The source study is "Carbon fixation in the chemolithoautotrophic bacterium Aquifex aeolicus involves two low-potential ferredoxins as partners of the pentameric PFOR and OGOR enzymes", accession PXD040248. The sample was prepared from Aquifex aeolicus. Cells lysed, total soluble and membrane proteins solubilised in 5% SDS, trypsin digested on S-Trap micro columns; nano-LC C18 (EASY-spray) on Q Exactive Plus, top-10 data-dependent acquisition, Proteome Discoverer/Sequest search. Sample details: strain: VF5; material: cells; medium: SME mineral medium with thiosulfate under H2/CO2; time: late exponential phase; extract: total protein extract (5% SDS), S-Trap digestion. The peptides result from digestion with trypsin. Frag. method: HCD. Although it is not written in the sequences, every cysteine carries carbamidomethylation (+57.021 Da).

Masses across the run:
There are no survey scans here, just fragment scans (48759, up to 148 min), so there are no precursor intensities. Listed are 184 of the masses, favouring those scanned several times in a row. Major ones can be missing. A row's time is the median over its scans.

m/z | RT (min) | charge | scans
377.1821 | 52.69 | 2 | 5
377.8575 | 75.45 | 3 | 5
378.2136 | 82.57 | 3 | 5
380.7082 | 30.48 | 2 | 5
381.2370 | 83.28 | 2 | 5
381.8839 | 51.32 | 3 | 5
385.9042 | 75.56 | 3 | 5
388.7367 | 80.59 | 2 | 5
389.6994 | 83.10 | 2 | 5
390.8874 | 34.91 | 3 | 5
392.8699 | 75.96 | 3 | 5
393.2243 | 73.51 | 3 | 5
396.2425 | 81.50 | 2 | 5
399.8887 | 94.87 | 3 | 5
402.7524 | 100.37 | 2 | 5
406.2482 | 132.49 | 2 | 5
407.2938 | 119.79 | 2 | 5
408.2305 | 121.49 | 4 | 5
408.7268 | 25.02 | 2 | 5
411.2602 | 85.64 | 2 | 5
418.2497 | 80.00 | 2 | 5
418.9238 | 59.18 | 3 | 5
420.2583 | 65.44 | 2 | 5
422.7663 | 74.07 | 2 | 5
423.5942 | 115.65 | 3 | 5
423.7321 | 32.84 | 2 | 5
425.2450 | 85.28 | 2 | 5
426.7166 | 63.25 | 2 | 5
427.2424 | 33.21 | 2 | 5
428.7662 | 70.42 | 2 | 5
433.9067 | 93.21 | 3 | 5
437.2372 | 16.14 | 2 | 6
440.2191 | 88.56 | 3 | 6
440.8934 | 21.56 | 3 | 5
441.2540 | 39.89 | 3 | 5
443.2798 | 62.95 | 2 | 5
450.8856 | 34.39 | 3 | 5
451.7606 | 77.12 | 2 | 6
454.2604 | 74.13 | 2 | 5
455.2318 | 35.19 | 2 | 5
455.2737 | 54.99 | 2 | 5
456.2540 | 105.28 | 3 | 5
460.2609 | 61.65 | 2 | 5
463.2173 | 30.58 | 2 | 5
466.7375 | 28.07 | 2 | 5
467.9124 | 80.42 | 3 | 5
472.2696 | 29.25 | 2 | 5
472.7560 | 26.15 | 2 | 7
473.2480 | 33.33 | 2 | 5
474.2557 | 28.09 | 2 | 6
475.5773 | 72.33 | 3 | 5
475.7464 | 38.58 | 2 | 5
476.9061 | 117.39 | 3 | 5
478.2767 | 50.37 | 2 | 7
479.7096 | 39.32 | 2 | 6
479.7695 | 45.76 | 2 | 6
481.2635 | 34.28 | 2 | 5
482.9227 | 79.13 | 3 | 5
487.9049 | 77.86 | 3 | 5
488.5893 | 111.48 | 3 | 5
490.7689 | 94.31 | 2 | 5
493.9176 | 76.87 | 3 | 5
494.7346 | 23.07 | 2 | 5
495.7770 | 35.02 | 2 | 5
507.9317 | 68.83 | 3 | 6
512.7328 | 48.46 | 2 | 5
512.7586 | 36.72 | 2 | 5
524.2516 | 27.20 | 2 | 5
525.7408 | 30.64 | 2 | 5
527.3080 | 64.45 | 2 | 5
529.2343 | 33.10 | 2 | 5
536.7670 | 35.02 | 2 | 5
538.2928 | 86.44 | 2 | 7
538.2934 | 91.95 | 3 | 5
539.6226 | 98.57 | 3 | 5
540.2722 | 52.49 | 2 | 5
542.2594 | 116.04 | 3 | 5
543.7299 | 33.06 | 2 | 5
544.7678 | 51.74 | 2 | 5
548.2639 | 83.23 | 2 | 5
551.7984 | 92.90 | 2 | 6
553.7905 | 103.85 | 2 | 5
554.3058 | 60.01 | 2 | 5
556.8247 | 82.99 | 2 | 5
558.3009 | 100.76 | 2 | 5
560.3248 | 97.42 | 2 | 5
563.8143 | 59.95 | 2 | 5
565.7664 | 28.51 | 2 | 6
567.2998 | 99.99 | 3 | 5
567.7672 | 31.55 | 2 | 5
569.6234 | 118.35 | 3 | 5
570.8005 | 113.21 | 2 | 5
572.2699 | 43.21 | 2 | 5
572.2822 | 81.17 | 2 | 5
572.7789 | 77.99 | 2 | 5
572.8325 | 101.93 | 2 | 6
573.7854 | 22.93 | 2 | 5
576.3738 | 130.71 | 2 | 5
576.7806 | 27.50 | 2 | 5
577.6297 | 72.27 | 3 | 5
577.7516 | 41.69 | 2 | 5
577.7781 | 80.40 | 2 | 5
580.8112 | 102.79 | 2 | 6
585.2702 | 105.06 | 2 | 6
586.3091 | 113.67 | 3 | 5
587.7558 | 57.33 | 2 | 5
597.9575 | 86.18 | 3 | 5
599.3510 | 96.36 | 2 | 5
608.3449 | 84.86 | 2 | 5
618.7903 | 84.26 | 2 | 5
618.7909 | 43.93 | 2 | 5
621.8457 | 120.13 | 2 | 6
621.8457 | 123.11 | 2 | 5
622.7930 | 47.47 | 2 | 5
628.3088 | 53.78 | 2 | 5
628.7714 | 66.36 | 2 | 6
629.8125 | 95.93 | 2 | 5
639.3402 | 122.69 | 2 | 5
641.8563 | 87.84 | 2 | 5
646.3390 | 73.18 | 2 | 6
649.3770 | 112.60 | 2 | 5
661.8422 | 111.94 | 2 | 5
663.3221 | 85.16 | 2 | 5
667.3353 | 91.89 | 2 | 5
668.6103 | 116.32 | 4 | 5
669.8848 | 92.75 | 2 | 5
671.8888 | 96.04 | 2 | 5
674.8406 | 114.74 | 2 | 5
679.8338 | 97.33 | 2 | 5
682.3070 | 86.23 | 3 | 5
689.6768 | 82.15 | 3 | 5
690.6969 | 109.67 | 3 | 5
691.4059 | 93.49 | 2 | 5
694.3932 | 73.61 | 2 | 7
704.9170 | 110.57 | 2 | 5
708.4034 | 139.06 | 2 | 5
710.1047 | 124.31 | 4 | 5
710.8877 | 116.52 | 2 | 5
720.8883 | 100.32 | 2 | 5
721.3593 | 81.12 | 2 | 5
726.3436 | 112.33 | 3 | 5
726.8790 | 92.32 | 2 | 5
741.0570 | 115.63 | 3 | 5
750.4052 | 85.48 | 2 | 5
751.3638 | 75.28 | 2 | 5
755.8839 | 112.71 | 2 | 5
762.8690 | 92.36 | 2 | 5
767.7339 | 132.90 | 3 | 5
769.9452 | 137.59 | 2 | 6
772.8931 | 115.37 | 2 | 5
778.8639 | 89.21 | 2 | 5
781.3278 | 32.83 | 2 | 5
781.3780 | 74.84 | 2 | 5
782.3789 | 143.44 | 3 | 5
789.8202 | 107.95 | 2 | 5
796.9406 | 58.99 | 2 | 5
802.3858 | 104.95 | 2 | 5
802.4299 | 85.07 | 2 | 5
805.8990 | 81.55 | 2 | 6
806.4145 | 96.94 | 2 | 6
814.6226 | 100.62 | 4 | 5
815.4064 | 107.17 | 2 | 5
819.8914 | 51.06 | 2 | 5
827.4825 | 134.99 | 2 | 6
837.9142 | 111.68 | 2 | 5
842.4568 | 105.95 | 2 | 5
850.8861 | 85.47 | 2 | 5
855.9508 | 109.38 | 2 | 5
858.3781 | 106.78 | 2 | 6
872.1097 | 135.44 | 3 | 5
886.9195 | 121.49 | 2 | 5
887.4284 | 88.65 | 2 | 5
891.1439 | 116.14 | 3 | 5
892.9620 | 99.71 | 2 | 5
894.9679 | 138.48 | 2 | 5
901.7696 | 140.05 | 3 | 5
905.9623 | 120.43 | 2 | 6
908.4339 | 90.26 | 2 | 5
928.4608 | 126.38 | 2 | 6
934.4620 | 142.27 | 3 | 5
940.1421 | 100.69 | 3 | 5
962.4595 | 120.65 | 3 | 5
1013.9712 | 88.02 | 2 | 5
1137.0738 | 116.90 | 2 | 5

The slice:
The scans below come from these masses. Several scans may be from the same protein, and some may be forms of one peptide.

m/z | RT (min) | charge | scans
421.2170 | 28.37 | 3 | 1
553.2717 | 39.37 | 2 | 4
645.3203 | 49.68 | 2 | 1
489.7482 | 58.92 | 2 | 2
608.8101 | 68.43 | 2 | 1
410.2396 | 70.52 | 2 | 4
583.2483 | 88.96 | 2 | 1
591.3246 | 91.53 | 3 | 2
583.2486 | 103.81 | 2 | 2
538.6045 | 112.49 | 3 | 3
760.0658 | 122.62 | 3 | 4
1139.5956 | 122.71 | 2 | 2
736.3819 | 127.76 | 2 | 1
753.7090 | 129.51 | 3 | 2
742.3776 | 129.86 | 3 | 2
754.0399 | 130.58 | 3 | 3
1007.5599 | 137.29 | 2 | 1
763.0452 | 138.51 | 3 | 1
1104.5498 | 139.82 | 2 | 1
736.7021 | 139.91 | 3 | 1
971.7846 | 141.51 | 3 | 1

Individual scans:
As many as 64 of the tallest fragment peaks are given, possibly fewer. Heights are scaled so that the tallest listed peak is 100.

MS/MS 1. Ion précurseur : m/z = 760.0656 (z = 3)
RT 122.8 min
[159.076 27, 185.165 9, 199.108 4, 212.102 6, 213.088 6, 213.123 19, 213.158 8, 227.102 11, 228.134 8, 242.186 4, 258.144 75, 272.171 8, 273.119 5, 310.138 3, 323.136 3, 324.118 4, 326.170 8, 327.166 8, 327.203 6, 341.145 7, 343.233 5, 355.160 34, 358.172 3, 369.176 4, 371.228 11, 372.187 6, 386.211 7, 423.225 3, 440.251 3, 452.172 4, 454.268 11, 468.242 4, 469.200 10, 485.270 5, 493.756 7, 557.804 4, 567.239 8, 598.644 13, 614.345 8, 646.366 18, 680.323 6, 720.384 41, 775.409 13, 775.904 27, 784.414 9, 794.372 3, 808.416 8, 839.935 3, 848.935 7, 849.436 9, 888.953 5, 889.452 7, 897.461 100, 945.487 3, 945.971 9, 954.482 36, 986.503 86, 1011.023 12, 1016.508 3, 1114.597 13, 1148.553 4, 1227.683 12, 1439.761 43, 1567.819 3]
Peptide: SAVINPEQPDLKPQDFINPR
Conf.: 0.99
Source protein: DNA-directed RNA polymerase subunit beta (rpoB, O67762)
Annotation: y2 at 272.171 | y3 at 386.211 | y5 at 646.366 | y7 at 889.452 | y8 at 986.503 | y8++ at 493.756 | y9 at 1114.597 | y9++ at 557.804 | y10 at 1227.683 | y10++ at 614.345 | y12 at 1439.761 | y12++ at 720.384 | y13 at 1567.819 | y13++ at 784.414 | y14++ at 848.935 | y15++ at 897.461 | y16++ at 954.482 | y17++ at 1011.023 | b2 at 159.076 | b3 at 258.144 | b4 at 371.228 | b5 at 485.270 | y13-H2O++ at 775.409 | y13-NH3++ at 775.904 | y14-H2O++ at 839.935 | y15-NH3++ at 888.953 | y16-NH3++ at 945.971 | b5-NH3 at 468.242 | a4 at 343.233 | internal-VI-CO at 185.165 | internal-PE-CO at 199.108 | internal-NP at 212.102 | internal-PD at 213.088 | internal-VI at 213.158 | internal-PE at 227.102 | internal-IN at 228.134 | internal-LK at 242.186 | internal-NPE-H2O at 323.136 | internal-PDL at 326.170 | internal-VIN at 327.203 | internal-NPE at 341.145 | internal-PEQ at 355.160 | internal-PDLK at 454.268 | internal-NPEQ at 469.200 | internal-PEQPD at 567.239 | internal-PEQPDL at 680.323 | y14++ 13C at 849.436

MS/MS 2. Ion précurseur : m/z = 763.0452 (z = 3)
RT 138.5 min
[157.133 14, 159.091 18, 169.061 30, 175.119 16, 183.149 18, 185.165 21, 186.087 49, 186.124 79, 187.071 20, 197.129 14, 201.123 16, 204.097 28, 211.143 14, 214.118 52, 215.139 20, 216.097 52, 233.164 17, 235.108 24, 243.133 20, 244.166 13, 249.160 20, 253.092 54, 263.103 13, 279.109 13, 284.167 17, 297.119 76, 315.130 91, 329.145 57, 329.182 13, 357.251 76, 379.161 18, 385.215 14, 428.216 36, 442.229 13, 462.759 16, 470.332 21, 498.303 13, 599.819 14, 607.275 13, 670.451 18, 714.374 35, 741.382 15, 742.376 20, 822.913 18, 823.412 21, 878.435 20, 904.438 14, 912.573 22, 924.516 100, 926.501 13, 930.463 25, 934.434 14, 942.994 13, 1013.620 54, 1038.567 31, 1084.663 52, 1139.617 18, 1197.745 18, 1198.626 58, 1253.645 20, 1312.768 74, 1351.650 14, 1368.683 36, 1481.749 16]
Peptide: [+27.9949]-TGQLSQYLDNTNPLSELTHK
Conf.: 0.90
Source protein: DNA-directed RNA polymerase subunit beta (rpoB, O67762)
Annotation: y2 at 284.167 | y3 at 385.215 | y4 at 498.303 | y6 at 714.374 | y8 at 924.516 | y8++ at 462.759 | y9 at 1038.567 | y10 at 1139.617 | y11 at 1253.645 | y12 at 1368.683 | y13 at 1481.749 | y13++ at 741.382 | y14++ at 822.913 | y16++ at 930.463 | b2 at 187.071 | b3 at 315.130 | b4 at 428.216 | y12-NH3 at 1351.650 | y15-NH3++ at 878.435 | b2-H2O at 169.061 | b3-H2O at 297.119 | internal-QLS at 329.182 | internal-SQY at 379.161 | y14++ 13C at 823.412

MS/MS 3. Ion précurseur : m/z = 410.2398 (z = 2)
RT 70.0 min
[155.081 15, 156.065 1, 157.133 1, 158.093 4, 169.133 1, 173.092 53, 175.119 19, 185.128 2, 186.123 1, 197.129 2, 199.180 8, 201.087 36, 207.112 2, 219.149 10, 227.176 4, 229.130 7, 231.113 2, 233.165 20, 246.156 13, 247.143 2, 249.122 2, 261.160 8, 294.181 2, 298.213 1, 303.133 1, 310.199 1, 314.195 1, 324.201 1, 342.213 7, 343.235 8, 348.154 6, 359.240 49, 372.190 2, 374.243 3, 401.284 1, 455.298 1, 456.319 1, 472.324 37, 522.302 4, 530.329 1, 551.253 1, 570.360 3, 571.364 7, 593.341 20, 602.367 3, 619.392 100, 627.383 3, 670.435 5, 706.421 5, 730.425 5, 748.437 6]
Peptide: AEFILAR
Conf.: 0.99
Source protein: DNA-directed RNA polymerase subunit beta (rpoB, O67762)
Annotation: y1 at 175.119 | y2 at 246.156 | y3 at 359.240 | y4 at 472.324 | y5 at 619.392 | y5++ at 310.199 | y6 at 748.437 | b2 at 201.087 | b3 at 348.154 | y1-NH3 at 158.093 | y2-NH3 at 229.130 | y3-NH3 at 342.213 | y4-NH3 at 455.298 | y5-NH3 at 602.367 | y6-H2O at 730.425 | a2 at 173.092 | internal-LA-CO at 157.133 | internal-LA at 185.128 | internal-IL-CO at 199.180 | internal-IL at 227.176 | internal-FI-CO at 233.165 | internal-FI at 261.160 | internal-ILA at 298.213 | internal-FIL at 374.243

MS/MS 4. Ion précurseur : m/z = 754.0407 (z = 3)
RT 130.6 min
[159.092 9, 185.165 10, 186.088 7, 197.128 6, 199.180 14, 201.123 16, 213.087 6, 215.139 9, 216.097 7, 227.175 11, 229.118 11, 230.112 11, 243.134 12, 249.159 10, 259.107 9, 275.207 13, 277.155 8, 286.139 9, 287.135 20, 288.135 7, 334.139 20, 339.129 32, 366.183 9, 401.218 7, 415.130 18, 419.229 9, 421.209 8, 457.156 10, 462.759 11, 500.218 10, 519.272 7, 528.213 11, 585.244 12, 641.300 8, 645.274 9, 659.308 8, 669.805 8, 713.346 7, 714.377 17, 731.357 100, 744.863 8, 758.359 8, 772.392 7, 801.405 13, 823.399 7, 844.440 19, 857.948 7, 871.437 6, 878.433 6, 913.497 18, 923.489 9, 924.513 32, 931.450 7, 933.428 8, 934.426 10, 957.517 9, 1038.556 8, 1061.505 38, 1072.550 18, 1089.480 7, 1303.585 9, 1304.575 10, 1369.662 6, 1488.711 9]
Compared with scan 2, the neutral mass is about 27.01 Da lighter. Shared peaks include that scan's y6, y8, y8++ and y9.
Peptide: TGQLSQYLDN[+0.9840]TNPLSELTHK
Conf.: 0.80
Source protein: DNA-directed RNA polymerase subunit beta (rpoB, O67762), if the peptide is right
Annotation: y6 at 714.377 | y8 at 924.513 | y8++ at 462.759 | y9 at 1038.556 | y12 at 1369.662 | y14++ at 823.399 | b3 at 287.135 | y15-H2O++ at 878.433

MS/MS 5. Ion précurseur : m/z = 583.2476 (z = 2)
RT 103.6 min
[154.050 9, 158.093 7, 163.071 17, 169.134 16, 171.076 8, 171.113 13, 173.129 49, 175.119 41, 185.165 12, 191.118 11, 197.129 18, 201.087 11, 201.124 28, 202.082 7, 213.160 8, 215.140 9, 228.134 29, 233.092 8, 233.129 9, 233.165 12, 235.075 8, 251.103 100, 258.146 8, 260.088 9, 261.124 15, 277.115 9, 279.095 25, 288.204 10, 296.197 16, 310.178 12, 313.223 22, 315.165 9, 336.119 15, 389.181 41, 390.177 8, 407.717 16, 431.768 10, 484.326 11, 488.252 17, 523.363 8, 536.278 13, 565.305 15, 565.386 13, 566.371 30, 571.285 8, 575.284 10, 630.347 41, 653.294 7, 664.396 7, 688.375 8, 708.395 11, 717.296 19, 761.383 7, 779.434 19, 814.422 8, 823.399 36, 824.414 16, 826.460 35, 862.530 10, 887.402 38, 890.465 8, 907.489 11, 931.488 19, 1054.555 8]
Peptide: DYGLM[+15.9949]EMYK
Conf.: 0.55
Also possible: DYGLMEM[+15.9949]YK (prob. 0.40)
Same sequence; the site is what is uncertain.
Source protein: DNA-directed RNA polymerase subunit beta (rpoB, O67762)
Annotation (first sequence): y2 at 310.178 | y5 at 717.296 | y7 at 887.402 | b2 at 279.095 | b3 at 336.119 | y4-NH3++ at 277.115 | y5-CH4SO at 653.294 | y7-CH4SO at 823.399 | a2 at 251.103

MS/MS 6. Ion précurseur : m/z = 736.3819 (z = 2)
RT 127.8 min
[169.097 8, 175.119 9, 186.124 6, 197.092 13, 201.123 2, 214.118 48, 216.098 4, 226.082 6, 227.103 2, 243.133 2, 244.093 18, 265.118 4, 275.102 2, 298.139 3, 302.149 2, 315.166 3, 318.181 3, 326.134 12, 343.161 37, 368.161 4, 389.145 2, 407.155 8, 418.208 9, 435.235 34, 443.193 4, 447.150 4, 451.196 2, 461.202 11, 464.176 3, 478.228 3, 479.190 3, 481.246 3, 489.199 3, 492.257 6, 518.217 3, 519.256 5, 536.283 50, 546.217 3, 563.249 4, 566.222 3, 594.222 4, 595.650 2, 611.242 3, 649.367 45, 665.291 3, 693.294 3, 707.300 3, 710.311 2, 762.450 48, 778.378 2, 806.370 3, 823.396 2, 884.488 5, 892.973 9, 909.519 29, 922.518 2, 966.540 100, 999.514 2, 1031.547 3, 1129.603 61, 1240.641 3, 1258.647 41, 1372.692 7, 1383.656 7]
Peptide: VNEYGFLITPYR
Conf.: 0.99
Source protein: DNA-directed RNA polymerase subunit beta (rpoB, O67762)
Annotation: y1 at 175.119 | y3 at 435.235 | y4 at 536.283 | y5 at 649.367 | y6 at 762.450 | y7 at 909.519 | y8 at 966.540 | y9 at 1129.603 | y10 at 1258.647 | y11 at 1372.692 | b2 at 214.118 | b3 at 343.161 | b5 at 563.249 | b6 at 710.311 | b7 at 823.396 | y3-NH3 at 418.208 | y4-NH3 at 519.256 | y10-H2O at 1240.641 | b2-NH3 at 197.092 | b3-NH3 at 326.134 | b4-NH3 at 489.199 | b5-NH3 at 546.217 | b6-NH3 at 693.294 | b7-NH3 at 806.370 | a2 at 186.124 | a3 at 315.166 | internal-NE-CO at 216.098 | internal-NE-H2O at 226.082 | internal-NE at 244.093 | internal-GFL at 318.181 | internal-YGF at 368.161 | internal-NEY-H2O at 389.145 | internal-NEY at 407.155 | internal-NEYG at 464.176 | internal-YGFL at 481.246

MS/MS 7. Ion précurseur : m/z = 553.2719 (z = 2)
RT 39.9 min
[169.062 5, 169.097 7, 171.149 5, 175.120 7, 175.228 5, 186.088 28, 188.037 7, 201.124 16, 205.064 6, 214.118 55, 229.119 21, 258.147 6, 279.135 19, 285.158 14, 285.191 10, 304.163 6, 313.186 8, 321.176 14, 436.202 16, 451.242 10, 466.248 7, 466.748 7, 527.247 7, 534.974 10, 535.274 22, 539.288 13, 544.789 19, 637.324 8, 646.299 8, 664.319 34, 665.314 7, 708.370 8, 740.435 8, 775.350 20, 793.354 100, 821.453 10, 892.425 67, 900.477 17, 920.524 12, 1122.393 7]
Peptide: GGVVEEVDSSK
Conf.: 0.99
Source protein: DNA-directed RNA polymerase subunit beta (rpoB, O67762)
Annotation: y3 at 321.176 | y4 at 436.202 | y5 at 535.274 | y6 at 664.319 | y7 at 793.354 | y8 at 892.425 | b3 at 214.118 | b4 at 313.186 | y6-H2O at 646.299 | y7-H2O at 775.350 | a4 at 285.191 | internal-VE-CO at 201.124 | internal-VE at 229.119

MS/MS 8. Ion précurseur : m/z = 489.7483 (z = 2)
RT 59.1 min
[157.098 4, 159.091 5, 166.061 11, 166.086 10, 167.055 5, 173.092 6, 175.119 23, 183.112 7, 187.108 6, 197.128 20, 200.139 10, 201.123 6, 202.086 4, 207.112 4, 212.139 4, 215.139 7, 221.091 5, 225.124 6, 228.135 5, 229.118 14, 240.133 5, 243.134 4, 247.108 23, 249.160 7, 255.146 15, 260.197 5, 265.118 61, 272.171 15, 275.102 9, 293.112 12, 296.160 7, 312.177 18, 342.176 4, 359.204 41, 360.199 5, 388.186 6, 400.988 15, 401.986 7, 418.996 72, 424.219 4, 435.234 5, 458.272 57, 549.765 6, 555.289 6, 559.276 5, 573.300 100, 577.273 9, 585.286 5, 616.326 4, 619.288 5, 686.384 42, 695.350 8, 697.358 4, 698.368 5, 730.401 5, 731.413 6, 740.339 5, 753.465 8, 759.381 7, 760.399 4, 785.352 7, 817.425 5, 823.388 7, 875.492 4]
Peptide: EYIDVSPR
Conf.: 0.99
Source protein: DNA-directed RNA polymerase subunit beta (rpoB, O67762)
Annotation: y1 at 175.119 | y2 at 272.171 | y3 at 359.204 | y4 at 458.272 | y5 at 573.300 | y6 at 686.384 | b2 at 293.112 | y2-NH3 at 255.146 | y3-NH3 at 342.176 | y5-H2O at 555.289 | b2-H2O at 275.102 | b3-H2O at 388.186 | a2 at 265.118 | internal-VS at 187.108 | internal-ID-CO at 201.123 | internal-ID at 229.118

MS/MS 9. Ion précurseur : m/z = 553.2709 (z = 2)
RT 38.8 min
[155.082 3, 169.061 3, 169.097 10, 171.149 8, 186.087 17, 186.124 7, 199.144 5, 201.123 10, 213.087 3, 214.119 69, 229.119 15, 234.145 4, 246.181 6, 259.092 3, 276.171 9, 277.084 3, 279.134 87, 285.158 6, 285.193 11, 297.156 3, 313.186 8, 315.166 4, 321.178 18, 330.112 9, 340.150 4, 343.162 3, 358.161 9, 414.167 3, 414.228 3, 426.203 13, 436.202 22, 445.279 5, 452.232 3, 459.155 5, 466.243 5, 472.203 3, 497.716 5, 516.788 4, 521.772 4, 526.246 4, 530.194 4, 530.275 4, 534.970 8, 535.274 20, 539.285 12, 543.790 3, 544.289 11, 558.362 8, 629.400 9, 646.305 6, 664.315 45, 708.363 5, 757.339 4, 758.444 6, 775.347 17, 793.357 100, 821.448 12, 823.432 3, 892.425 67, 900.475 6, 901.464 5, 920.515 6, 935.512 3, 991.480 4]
The same precursor as scan 7. Shared peaks include scan 7's b3, b4, y3, y4, y5, y6, y7 and y8.
Peptide: GGVVEEVDSSK
Conf.: 0.99
Source protein: DNA-directed RNA polymerase subunit beta (rpoB, O67762)
Annotation: y2 at 234.145 | y3 at 321.178 | y4 at 436.202 | y5 at 535.274 | y6 at 664.315 | y7 at 793.357 | y8 at 892.425 | y9 at 991.480 | b3 at 214.119 | b4 at 313.186 | y6-H2O at 646.305 | y7-H2O at 775.347 | a3 at 186.124 | a4 at 285.193 | internal-VV-CO at 171.149 | internal-VV at 199.144 | internal-VE-CO at 201.123 | internal-VE at 229.119 | internal-EE at 259.092 | internal-VEE-H2O at 340.150 | internal-VEE at 358.161

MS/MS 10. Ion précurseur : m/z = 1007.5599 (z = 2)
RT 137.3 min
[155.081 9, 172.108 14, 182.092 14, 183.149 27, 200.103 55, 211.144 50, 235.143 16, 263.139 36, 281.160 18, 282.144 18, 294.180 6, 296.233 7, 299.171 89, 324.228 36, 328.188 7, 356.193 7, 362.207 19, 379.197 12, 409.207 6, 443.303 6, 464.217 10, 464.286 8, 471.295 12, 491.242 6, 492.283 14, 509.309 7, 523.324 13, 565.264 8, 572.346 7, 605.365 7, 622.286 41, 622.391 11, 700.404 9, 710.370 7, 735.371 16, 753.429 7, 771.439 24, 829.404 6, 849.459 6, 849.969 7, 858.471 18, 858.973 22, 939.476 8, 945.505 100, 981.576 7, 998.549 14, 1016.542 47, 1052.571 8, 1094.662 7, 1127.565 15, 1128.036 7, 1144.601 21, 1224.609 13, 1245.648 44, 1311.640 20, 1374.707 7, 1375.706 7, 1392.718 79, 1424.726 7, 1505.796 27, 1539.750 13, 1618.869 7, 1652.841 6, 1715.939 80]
Peptide: QAVPLIFTQAPLIGTGMEK
Conf.: 0.99
Source protein: DNA-directed RNA polymerase subunit beta (rpoB, O67762)
Annotation: y4 at 464.217 | y5 at 565.264 | y6 at 622.286 | y7 at 735.371 | y9 at 945.505 | y10 at 1016.542 | y11 at 1144.601 | y12 at 1245.648 | y13 at 1392.718 | y14 at 1505.796 | y16 at 1715.939 | y16++ at 858.471 | b2 at 200.103 | b3 at 299.171 | b5 at 509.309 | b6 at 622.391 | y11-NH3 at 1127.565 | y13-H2O at 1374.707 | y16-H2O++ at 849.459 | b2-H2O at 182.092 | b3-H2O at 281.160 | b3-NH3 at 282.144 | b4-NH3 at 379.197 | b5-NH3 at 492.283 | b6-NH3 at 605.365 | b10-NH3 at 1052.571 | a2 at 172.108 | internal-PL-CO at 183.149 | internal-PL at 211.144 | internal-PLI at 324.228 | internal-PLIF at 471.295 | internal-PLIFT at 572.346 | internal-PLIFTQ at 700.404 | y16++ 13C at 858.973 | y13-H2O 13C at 1375.706
Likely interfering peptide: VYVIDLSGDLTQTTVDFK [z=2] - b2 at 263.139 | y2 at 294.180 | b3 at 362.207 | y3 at 409.207 | y6 at 710.370 | y8 at 939.476 | y11 at 1224.609 | y12 at 1311.640 | y13 at 1424.726 | y14 at 1539.750 | y15 at 1652.841

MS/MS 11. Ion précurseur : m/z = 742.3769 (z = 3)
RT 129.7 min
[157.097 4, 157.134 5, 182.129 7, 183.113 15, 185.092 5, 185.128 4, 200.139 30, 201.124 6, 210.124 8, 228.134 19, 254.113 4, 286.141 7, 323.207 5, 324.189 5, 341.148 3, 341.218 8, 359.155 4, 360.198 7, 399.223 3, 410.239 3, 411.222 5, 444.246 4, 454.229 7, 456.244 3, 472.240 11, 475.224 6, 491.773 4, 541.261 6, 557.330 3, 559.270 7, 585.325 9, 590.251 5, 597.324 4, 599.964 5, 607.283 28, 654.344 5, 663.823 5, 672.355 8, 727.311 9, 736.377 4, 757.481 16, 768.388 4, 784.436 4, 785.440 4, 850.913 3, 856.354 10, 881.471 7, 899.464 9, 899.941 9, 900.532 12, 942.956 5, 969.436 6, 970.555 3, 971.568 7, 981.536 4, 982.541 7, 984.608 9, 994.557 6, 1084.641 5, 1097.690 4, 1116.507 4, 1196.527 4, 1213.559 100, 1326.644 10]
Peptide: QVISPSSSLIPFLEHDDANR
Conf.: 0.99
Source protein: DNA-directed RNA polymerase subunit beta (rpoB, O67762)
Annotation: y3 at 360.198 | y4 at 475.224 | y5 at 590.251 | y6 at 727.311 | y7 at 856.354 | y8 at 969.436 | y9 at 1116.507 | y10 at 1213.559 | y10++ at 607.283 | y11 at 1326.644 | y11++ at 663.823 | y15++ at 850.913 | y17++ at 942.956 | b2 at 228.134 | b3 at 341.218 | y10-NH3 at 1196.527 | b2-H2O at 210.124 | b3-H2O at 323.207 | b3-NH3 at 324.189 | b4-H2O at 410.239 | b4-NH3 at 411.222 | b8-H2O at 768.388 | b9-H2O at 881.471 | b10-H2O at 994.557 | a2 at 200.139 | precursor-H2O+++ at 736.377 | internal-SP-CO at 157.097 | internal-IS-H2O at 183.113 | internal-SP at 185.092 | internal-IS at 201.124 | internal-SPSS at 359.155 | internal-PSSSL at 472.240 | internal-PSSSLI at 585.325

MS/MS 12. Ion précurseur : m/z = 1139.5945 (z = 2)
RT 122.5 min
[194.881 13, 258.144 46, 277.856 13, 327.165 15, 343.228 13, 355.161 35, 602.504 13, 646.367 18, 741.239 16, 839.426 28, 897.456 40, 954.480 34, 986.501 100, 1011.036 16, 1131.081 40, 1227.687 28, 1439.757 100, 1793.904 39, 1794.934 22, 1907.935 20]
The same neutral mass as scan 1, at another charge and at about the same time. Recurring here: that scan's b3, y5, y8, y10, y12, y15++, y16++ and y17++.
Peptide: SAVINPEQPDLKPQDFINPR
Conf.: 0.90
Source protein: DNA-directed RNA polymerase subunit beta (rpoB, O67762)
Annotation: y5 at 646.367 | y8 at 986.501 | y10 at 1227.687 | y12 at 1439.757 | y15 at 1793.904 | y15++ at 897.456 | y16 at 1907.935 | y16++ at 954.480 | y17++ at 1011.036 | b3 at 258.144 | b8 at 839.426 | precursor-NH3++ at 1131.081 | internal-PEQ at 355.161

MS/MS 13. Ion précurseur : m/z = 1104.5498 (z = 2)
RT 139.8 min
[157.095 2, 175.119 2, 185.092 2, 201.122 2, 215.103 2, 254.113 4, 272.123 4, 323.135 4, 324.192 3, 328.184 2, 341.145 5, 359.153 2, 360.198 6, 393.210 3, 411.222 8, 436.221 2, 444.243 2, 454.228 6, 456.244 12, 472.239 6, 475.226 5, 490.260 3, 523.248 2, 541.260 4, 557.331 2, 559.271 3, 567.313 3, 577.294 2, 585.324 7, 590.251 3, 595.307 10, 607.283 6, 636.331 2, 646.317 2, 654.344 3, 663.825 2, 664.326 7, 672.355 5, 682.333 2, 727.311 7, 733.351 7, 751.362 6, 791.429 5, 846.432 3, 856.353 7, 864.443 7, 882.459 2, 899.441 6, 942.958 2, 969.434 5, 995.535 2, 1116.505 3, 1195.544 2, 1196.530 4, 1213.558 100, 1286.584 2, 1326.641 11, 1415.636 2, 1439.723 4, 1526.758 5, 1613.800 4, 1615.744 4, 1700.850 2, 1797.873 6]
Against scan 11, the neutral mass is about 17.02 Da lighter. The peaks in common include scan 11's y7, y8, y9, y10, y10++, y11, y11++ and y17++. Shifted by that mass: scan 11's b3 to 324.192.
Peptide: [-17.0265]-QVISPSSSLIPFLEHDDANR
Conf.: 0.99
Source protein: DNA-directed RNA polymerase subunit beta (rpoB, O67762)
Annotation: y1 at 175.119 | y3 at 360.198 | y4 at 475.226 | y5 at 590.251 | y6 at 727.311 | y7 at 856.353 | y8 at 969.434 | y9 at 1116.505 | y10 at 1213.558 | y10++ at 607.283 | y11 at 1326.641 | y11++ at 663.825 | y12 at 1439.723 | y13 at 1526.758 | y14 at 1613.800 | y16 at 1797.873 | y16++ at 899.441 | y17++ at 942.958 | b3 at 324.192 | b4 at 411.222 | b6 at 595.307 | b7 at 682.333 | b9 at 882.459 | b10 at 995.535 | y10-H2O at 1195.544 | y10-NH3 at 1196.530 | b4-H2O at 393.210 | b5-H2O at 490.260 | b6-H2O at 577.294 | b7-H2O at 664.326 | b8-H2O at 751.362 | b9-H2O at 864.443 | a6 at 567.313 | a7 at 654.344 | internal-SP-CO at 157.095 | internal-SP at 185.092 | internal-IS at 201.122 | internal-SPS-H2O at 254.113 | internal-SPS at 272.123 | internal-SPSS at 359.153 | internal-PSSSL at 472.239 | internal-PSSSLI at 585.324

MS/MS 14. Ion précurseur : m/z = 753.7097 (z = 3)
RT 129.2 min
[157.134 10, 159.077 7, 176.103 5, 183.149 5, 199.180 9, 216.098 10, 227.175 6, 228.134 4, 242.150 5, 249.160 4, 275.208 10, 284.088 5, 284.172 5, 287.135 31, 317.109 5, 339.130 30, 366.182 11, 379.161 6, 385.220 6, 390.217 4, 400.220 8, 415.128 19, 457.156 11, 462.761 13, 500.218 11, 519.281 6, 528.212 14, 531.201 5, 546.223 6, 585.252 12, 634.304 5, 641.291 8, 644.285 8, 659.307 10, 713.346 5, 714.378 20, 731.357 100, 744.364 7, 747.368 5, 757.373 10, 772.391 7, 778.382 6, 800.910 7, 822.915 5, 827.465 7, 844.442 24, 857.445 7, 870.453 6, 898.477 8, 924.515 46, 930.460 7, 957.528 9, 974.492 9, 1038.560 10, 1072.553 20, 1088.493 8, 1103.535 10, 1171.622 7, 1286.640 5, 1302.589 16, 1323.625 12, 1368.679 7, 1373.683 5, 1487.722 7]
Compared with scan 2, the neutral mass is about 28.01 Da lighter. Recurring here: scan 2's y3, y6, y8, y8++, y9, y12, y14++ and y16++. Shifted by that mass: that scan's b4 to 400.220.
Peptide: TGQLSQYLDNTNPLSELTHK
Conf.: 0.99
Source protein: DNA-directed RNA polymerase subunit beta (rpoB, O67762)
Annotation: y2 at 284.172 | y3 at 385.220 | y6 at 714.378 | y7 at 827.465 | y8 at 924.515 | y8++ at 462.761 | y9 at 1038.560 | y12 at 1368.679 | y14++ at 822.915 | y16++ at 930.460 | b2 at 159.077 | b3 at 287.135 | b4 at 400.220 | internal-SQY at 379.161
Likely interfering peptide: ALGYENLEDIGWK [z=2] - b3 at 242.150 | y3 at 390.217 | y6 at 747.368 | y8 at 974.492 | y9 at 1103.535 | y11 at 1323.625

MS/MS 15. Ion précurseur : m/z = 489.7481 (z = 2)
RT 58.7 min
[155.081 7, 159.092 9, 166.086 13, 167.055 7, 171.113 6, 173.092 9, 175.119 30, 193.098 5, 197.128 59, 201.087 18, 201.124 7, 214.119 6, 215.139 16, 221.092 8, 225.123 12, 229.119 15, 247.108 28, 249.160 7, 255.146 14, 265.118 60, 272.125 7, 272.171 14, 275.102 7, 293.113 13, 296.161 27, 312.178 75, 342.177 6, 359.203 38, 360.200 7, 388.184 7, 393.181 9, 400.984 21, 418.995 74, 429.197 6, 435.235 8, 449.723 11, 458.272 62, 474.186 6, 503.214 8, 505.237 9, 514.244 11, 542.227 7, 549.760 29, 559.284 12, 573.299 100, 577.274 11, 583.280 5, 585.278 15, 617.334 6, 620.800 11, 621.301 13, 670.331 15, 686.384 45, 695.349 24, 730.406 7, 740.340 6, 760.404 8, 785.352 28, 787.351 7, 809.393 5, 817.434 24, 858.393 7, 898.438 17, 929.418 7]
The same precursor as scan 8 and at about the same time. Recurring here: that scan's b2, y1, y2, y3, y4, y5 and y6.
Peptide: EYIDVSPR
Conf.: 0.99
Source protein: DNA-directed RNA polymerase subunit beta (rpoB, O67762)
Annotation: y1 at 175.119 | y2 at 272.171 | y3 at 359.203 | y4 at 458.272 | y5 at 573.299 | y6 at 686.384 | b2 at 293.113 | y2-NH3 at 255.146 | y3-NH3 at 342.177 | b2-H2O at 275.102 | b3-H2O at 388.184 | b4-H2O at 503.214 | a2 at 265.118

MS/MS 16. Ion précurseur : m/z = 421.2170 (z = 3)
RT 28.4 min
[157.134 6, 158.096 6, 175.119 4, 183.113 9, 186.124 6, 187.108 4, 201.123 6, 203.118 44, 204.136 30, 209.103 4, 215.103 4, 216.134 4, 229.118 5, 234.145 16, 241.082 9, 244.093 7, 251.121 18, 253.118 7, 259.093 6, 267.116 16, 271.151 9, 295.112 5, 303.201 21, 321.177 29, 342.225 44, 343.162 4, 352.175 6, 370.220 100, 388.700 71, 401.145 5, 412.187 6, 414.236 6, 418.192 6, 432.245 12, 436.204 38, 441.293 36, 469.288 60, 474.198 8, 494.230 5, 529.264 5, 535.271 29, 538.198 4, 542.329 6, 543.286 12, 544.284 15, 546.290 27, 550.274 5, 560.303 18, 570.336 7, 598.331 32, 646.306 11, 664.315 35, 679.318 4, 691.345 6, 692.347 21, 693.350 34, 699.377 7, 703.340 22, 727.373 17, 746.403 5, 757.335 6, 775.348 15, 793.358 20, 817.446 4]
Against scan 7, this peptide measures about 156.10 Da heavier. Recurring here: scan 7's y3, y4, y5, y6 and y7. Moved by the same mass: that scan's b3 to 370.220 (b4 here), b4 to 469.288 (b5 here).
Peptide: RGGVVEEVDSSK
Conf.: 0.99
Source protein: DNA-directed RNA polymerase subunit beta (rpoB, O67762)
Annotation: y2 at 234.145 | y3 at 321.177 | y4 at 436.204 | y5 at 535.271 | y6 at 664.315 | y7 at 793.358 | b3 at 271.151 | b4 at 370.220 | b5 at 469.288 | b6 at 598.331 | b7 at 727.373 | y2-H2O at 216.134 | y4-H2O at 418.192 | y6-H2O at 646.306 | y7-H2O at 775.348 | a4 at 342.225 | a5 at 441.293 | a6 at 570.336 | a7 at 699.377 | internal-VD-CO at 187.108 | internal-VE-CO at 201.123 | internal-VD at 215.103 | internal-VE at 229.118 | internal-EE-H2O at 241.082 | internal-EE at 259.093
Likely interfering peptide: M[+15.9949]FNEVGK [z=2] - y2 at 204.136 | b2 at 295.112 | y3 at 303.201 | y4 at 432.245 | b4 at 538.198 | y5 at 546.290

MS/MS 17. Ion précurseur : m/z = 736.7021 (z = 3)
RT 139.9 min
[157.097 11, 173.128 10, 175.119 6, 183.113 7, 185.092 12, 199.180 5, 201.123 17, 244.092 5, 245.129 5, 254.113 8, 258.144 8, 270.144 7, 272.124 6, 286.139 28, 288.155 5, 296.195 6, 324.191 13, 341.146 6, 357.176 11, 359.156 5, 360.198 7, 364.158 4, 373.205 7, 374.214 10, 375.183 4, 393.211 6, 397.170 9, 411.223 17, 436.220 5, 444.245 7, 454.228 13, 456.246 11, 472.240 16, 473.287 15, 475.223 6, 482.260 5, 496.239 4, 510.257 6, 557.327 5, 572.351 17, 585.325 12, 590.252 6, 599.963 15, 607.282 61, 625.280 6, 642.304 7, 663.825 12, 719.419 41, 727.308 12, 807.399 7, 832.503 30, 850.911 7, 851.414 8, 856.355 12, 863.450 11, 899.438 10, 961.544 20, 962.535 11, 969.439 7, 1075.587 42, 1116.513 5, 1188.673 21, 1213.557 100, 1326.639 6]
The same neutral mass as scan 13, in a different charge state and at about the same time. The peaks in common include that scan's y7, y8, y9, y10, y10++, y11, y11++ and y16++.
Peptide: [-17.0265]-QVISPSSSLIPFLEHDDANR
Conf.: 0.99
Source protein: DNA-directed RNA polymerase subunit beta (rpoB, O67762)
Annotation: y1 at 175.119 | y3 at 360.198 | y4 at 475.223 | y5 at 590.252 | y6 at 727.308 | y6++ at 364.158 | y7 at 856.355 | y8 at 969.439 | y9 at 1116.513 | y10 at 1213.557 | y10++ at 607.282 | y11 at 1326.639 | y11++ at 663.825 | y14++ at 807.399 | y15++ at 850.911 | y16++ at 899.438 | b3 at 324.191 | b4 at 411.223 | b4-H2O at 393.211 | a2 at 183.113 | a3 at 296.195 | internal-SP-CO at 157.097 | internal-IS-CO at 173.128 | internal-SP at 185.092 | internal-IS at 201.123 | internal-PF at 245.129 | internal-SPS-H2O at 254.113 | internal-SSL-H2O at 270.144 | internal-SPS at 272.124 | internal-SSL at 288.155 | internal-SPSS at 359.156 | internal-PSSSL at 472.240 | internal-PSSSLI at 585.325 | y15++ 13C at 851.414

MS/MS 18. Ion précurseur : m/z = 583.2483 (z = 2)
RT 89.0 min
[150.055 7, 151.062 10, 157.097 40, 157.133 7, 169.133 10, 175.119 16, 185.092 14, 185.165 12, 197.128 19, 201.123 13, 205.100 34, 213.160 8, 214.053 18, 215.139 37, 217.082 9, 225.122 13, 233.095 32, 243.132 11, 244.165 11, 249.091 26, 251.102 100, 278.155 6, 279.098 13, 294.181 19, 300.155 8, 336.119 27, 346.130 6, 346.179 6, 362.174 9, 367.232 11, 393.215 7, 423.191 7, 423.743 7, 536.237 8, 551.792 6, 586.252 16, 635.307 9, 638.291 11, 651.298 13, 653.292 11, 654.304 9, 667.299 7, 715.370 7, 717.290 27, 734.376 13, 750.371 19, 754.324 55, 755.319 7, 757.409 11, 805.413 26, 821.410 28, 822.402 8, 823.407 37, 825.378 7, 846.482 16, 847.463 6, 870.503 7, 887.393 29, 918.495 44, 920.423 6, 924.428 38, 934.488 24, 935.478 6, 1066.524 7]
Peptide: DYGLMEM[+15.9949]YK
Conf.: 0.95
Source protein: DNA-directed RNA polymerase subunit beta (rpoB, O67762)
Annotation: y4 at 586.252 | y5 at 717.290 | y7 at 887.393 | b2 at 279.098 | b3 at 336.119 | y5-CH4SO at 653.292 | a2 at 251.102
Likely interfering peptide: TM[+15.9949]LAVVEMEK [z=2] - b2 at 249.091 | b3 at 362.174 | y4 at 536.237 | y5 at 635.307 | y6 at 734.376 | y7 at 805.413 | y8 at 918.495

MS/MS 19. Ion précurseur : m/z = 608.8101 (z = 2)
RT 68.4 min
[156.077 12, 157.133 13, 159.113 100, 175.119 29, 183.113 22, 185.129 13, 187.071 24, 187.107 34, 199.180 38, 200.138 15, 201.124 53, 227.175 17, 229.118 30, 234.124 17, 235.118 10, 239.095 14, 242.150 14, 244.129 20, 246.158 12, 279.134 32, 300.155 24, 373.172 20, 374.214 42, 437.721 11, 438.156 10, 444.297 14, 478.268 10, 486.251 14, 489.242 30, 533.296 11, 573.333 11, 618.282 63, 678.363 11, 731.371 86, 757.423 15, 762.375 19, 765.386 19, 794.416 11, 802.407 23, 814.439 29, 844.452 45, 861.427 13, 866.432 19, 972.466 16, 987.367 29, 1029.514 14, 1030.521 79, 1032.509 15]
Peptide: SVGELLEN[+0.9840]QAR
Conf.: 0.95
Source protein: DNA-directed RNA polymerase subunit beta (rpoB, O67762)
Annotation: y1 at 175.119 | y2 at 246.158 | y3 at 374.214 | y4 at 489.242 | y5 at 618.282 | y6 at 731.371 | y7 at 844.452 | y9 at 1030.521 | b2 at 187.107 | b3 at 244.129 | b4 at 373.172 | b5 at 486.251 | a2 at 159.113 | internal-GE at 187.071 | internal-LL-CO at 199.180 | internal-LL at 227.175 | internal-GEL at 300.155

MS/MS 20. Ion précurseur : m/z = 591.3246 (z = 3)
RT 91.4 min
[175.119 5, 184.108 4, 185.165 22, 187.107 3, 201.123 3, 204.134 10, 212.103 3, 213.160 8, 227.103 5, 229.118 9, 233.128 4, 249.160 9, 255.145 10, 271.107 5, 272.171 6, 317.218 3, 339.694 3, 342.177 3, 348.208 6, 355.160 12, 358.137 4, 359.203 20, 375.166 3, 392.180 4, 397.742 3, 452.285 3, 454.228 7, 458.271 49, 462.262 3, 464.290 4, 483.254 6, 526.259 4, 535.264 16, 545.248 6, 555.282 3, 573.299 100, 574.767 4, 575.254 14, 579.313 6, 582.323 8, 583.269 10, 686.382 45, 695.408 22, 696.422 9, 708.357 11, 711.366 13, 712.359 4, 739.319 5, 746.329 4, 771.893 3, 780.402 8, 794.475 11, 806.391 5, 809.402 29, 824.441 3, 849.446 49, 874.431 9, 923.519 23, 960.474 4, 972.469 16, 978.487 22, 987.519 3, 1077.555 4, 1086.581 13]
Relative to scan 8, this peptide measures about 793.47 Da heavier. The peaks in common include that scan's y1, y2, y3, y4, y5 and y6. Shifted by that mass: scan 8's b2 to 1086.581 (b9 here).
Peptide: LVKPEQVEYIDVSPR
Conf.: 0.99
Source protein: DNA-directed RNA polymerase subunit beta (rpoB, O67762)
Annotation: y1 at 175.119 | y2 at 272.171 | y3 at 359.203 | y4 at 458.271 | y5 at 573.299 | y6 at 686.382 | y7 at 849.446 | y8 at 978.487 | y9 at 1077.555 | y13++ at 780.402 | b2 at 213.160 | b6 at 695.408 | b6++ at 348.208 | b7 at 794.475 | b7++ at 397.742 | b8 at 923.519 | b8++ at 462.262 | b9 at 1086.581 | y2-NH3 at 255.145 | y3-NH3 at 342.177 | y8-H2O at 960.474 | y13-NH3++ at 771.893 | b6-NH3++ at 339.694 | a2 at 185.165 | internal-VS at 187.107 | internal-VE-CO at 201.123 | internal-PE at 227.103 | internal-VE at 229.118 | internal-PEQ at 355.160 | internal-VEY at 392.180 | internal-PEQV at 454.228 | internal-KPEQ at 483.254 | internal-PEQVE at 583.269 | internal-PEQVEY at 746.329
Likely interfering peptide: NPYTEDFLGK [z=2] - y2 at 204.134 | b2 at 212.103 | y3 at 317.218 | b3 at 375.166 | y5 at 579.313 | y6 at 708.357 | y7 at 809.402 | y8 at 972.469

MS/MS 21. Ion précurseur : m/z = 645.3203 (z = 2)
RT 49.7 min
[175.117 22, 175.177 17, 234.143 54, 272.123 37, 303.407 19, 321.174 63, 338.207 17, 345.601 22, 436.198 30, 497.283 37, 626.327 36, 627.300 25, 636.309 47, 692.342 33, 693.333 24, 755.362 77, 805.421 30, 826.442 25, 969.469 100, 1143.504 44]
Compared with scan 16, this peptide measures about 28.00 Da heavier. Recurring here: scan 16's y2, y3 and y4. Shifted by that mass: that scan's b5 to 497.283, b6 to 626.327, b7 to 755.362.
Peptide: [+27.9949]-RGGVVEEVDSSK
Conf.: 0.75
Source protein: DNA-directed RNA polymerase subunit beta (rpoB, O67762), if the peptide is right
Annotation: y2 at 234.143 | y3 at 321.174 | y4 at 436.198 | b5 at 497.283 | b6 at 626.327 | b7 at 755.362 | b9 at 969.469 | b11 at 1143.504 | precursor-H2O++ at 636.309

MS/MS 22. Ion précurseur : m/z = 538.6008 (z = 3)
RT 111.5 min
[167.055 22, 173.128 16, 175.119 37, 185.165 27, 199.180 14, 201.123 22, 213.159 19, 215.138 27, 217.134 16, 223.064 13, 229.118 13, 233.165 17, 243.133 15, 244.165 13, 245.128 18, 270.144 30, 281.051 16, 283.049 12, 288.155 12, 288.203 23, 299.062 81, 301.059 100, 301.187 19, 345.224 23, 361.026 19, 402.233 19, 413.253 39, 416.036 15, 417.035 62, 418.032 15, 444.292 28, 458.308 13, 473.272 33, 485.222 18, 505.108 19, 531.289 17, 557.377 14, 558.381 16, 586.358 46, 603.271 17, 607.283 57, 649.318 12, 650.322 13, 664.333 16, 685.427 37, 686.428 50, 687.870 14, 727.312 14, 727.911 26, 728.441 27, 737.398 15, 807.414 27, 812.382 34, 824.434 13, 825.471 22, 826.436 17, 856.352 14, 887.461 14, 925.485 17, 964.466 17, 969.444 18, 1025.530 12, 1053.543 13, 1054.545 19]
Against scan 11, the neutral mass is about 611.33 Da lighter. Recurring here: scan 11's y6, y7, y8 and y10++.
Peptide: SSLIPFLEHDDANR
Conf.: 0.85
Source protein: DNA-directed RNA polymerase subunit beta (rpoB, O67762)
Annotation: y1 at 175.119 | y6 at 727.312 | y7 at 856.352 | y8 at 969.444 | y8++ at 485.222 | y10++ at 607.283 | b3 at 288.155 | b3-H2O at 270.144

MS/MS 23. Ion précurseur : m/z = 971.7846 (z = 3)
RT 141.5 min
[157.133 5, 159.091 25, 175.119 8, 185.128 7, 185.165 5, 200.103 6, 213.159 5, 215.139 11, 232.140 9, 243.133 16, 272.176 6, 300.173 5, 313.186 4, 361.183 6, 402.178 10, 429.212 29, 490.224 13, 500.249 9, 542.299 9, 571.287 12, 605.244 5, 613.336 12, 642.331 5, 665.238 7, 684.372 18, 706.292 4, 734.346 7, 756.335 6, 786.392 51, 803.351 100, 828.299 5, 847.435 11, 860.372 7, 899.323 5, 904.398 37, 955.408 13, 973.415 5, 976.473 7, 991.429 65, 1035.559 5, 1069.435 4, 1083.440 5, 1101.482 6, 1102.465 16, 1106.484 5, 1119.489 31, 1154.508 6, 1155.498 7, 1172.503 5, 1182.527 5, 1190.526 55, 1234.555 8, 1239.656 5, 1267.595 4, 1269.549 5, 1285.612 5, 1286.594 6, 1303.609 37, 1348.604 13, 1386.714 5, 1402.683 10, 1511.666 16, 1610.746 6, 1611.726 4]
Peptide: IEWLAAYEEENYVIAQSTPTDEEGR
Conf.: 0.99
Source protein: DNA-directed RNA polymerase subunit beta (rpoB, O67762)
Annotation: y1 at 175.119 | y2 at 232.140 | y3 at 361.183 | y4 at 490.224 | y6 at 706.292 | y7 at 803.351 | y7++ at 402.178 | y8 at 904.398 | y9 at 991.429 | y10 at 1119.489 | y11 at 1190.526 | y12 at 1303.609 | y13 at 1402.683 | b2 at 243.133 | b3 at 429.212 | b4 at 542.299 | b5 at 613.336 | b6 at 684.372 | b7 at 847.435 | b8 at 976.473 | b10 at 1234.555 | b11 at 1348.604 | b12 at 1511.666 | b13 at 1610.746 | y9-H2O at 973.415 | y10-H2O at 1101.482 | y10-NH3 at 1102.465 | y12-NH3 at 1286.594 | y19-H2O++ at 1106.484 | a2 at 215.139 | internal-LA-CO at 157.133 | internal-LA at 185.128 | internal-VI-CO at 185.165 | internal-AQ at 200.103 | internal-VI at 213.159 | internal-WL-CO at 272.176 | internal-WL at 300.173 | internal-IAQ at 313.186 | internal-EWLA at 500.249 | immonium W at 159.091

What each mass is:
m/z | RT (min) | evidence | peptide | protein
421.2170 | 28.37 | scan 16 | RGGVVEEVDSSK | rpoB
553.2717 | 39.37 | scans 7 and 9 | GGVVEEVDSSK | rpoB
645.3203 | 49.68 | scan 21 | [+27.9949]-RGGVVEEVDSSK (uncertain) | rpoB, if the peptide is right
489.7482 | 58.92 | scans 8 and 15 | EYIDVSPR | rpoB
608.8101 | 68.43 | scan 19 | SVGELLEN[+0.9840]QAR | rpoB
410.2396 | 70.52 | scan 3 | AEFILAR | rpoB
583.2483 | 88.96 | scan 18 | DYGLMEM[+15.9949]YK | rpoB
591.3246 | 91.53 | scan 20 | LVKPEQVEYIDVSPR | rpoB
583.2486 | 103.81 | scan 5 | DYGLM[+15.9949]EMYK (site uncertain) | rpoB
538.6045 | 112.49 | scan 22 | SSLIPFLEHDDANR | rpoB
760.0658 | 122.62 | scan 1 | SAVINPEQPDLKPQDFINPR | rpoB
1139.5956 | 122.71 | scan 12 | SAVINPEQPDLKPQDFINPR | rpoB
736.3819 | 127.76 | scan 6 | VNEYGFLITPYR | rpoB
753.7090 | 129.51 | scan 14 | TGQLSQYLDNTNPLSELTHK | rpoB
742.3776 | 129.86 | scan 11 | QVISPSSSLIPFLEHDDANR | rpoB
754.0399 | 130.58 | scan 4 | TGQLSQYLDN[+0.9840]TNPLSELTHK (uncertain) | rpoB, if the peptide is right
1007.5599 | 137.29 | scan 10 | QAVPLIFTQAPLIGTGMEK | rpoB
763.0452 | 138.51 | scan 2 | [+27.9949]-TGQLSQYLDNTNPLSELTHK | rpoB
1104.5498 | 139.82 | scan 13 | [-17.0265]-QVISPSSSLIPFLEHDDANR | rpoB
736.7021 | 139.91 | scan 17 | [-17.0265]-QVISPSSSLIPFLEHDDANR | rpoB
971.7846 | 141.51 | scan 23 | IEWLAAYEEENYVIAQSTPTDEEGR | rpoB

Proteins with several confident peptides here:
- Scans 1, 2, 3, 5, 6, 7, 8, 9, 10, 11, 12, 13, 14, 15, 16, 17, 18, 19, 20, 22 and 23: 14 peptides of DNA-directed RNA polymerase subunit beta (rpoB, O67762). These scans cover residues 381-389, 535-545, 559-578, 590-609, 663-674, 685-709, 712-718, 725-759, 769-787 and 801-812 of its 1468 residues. Scans 4 and 21 may belong here too.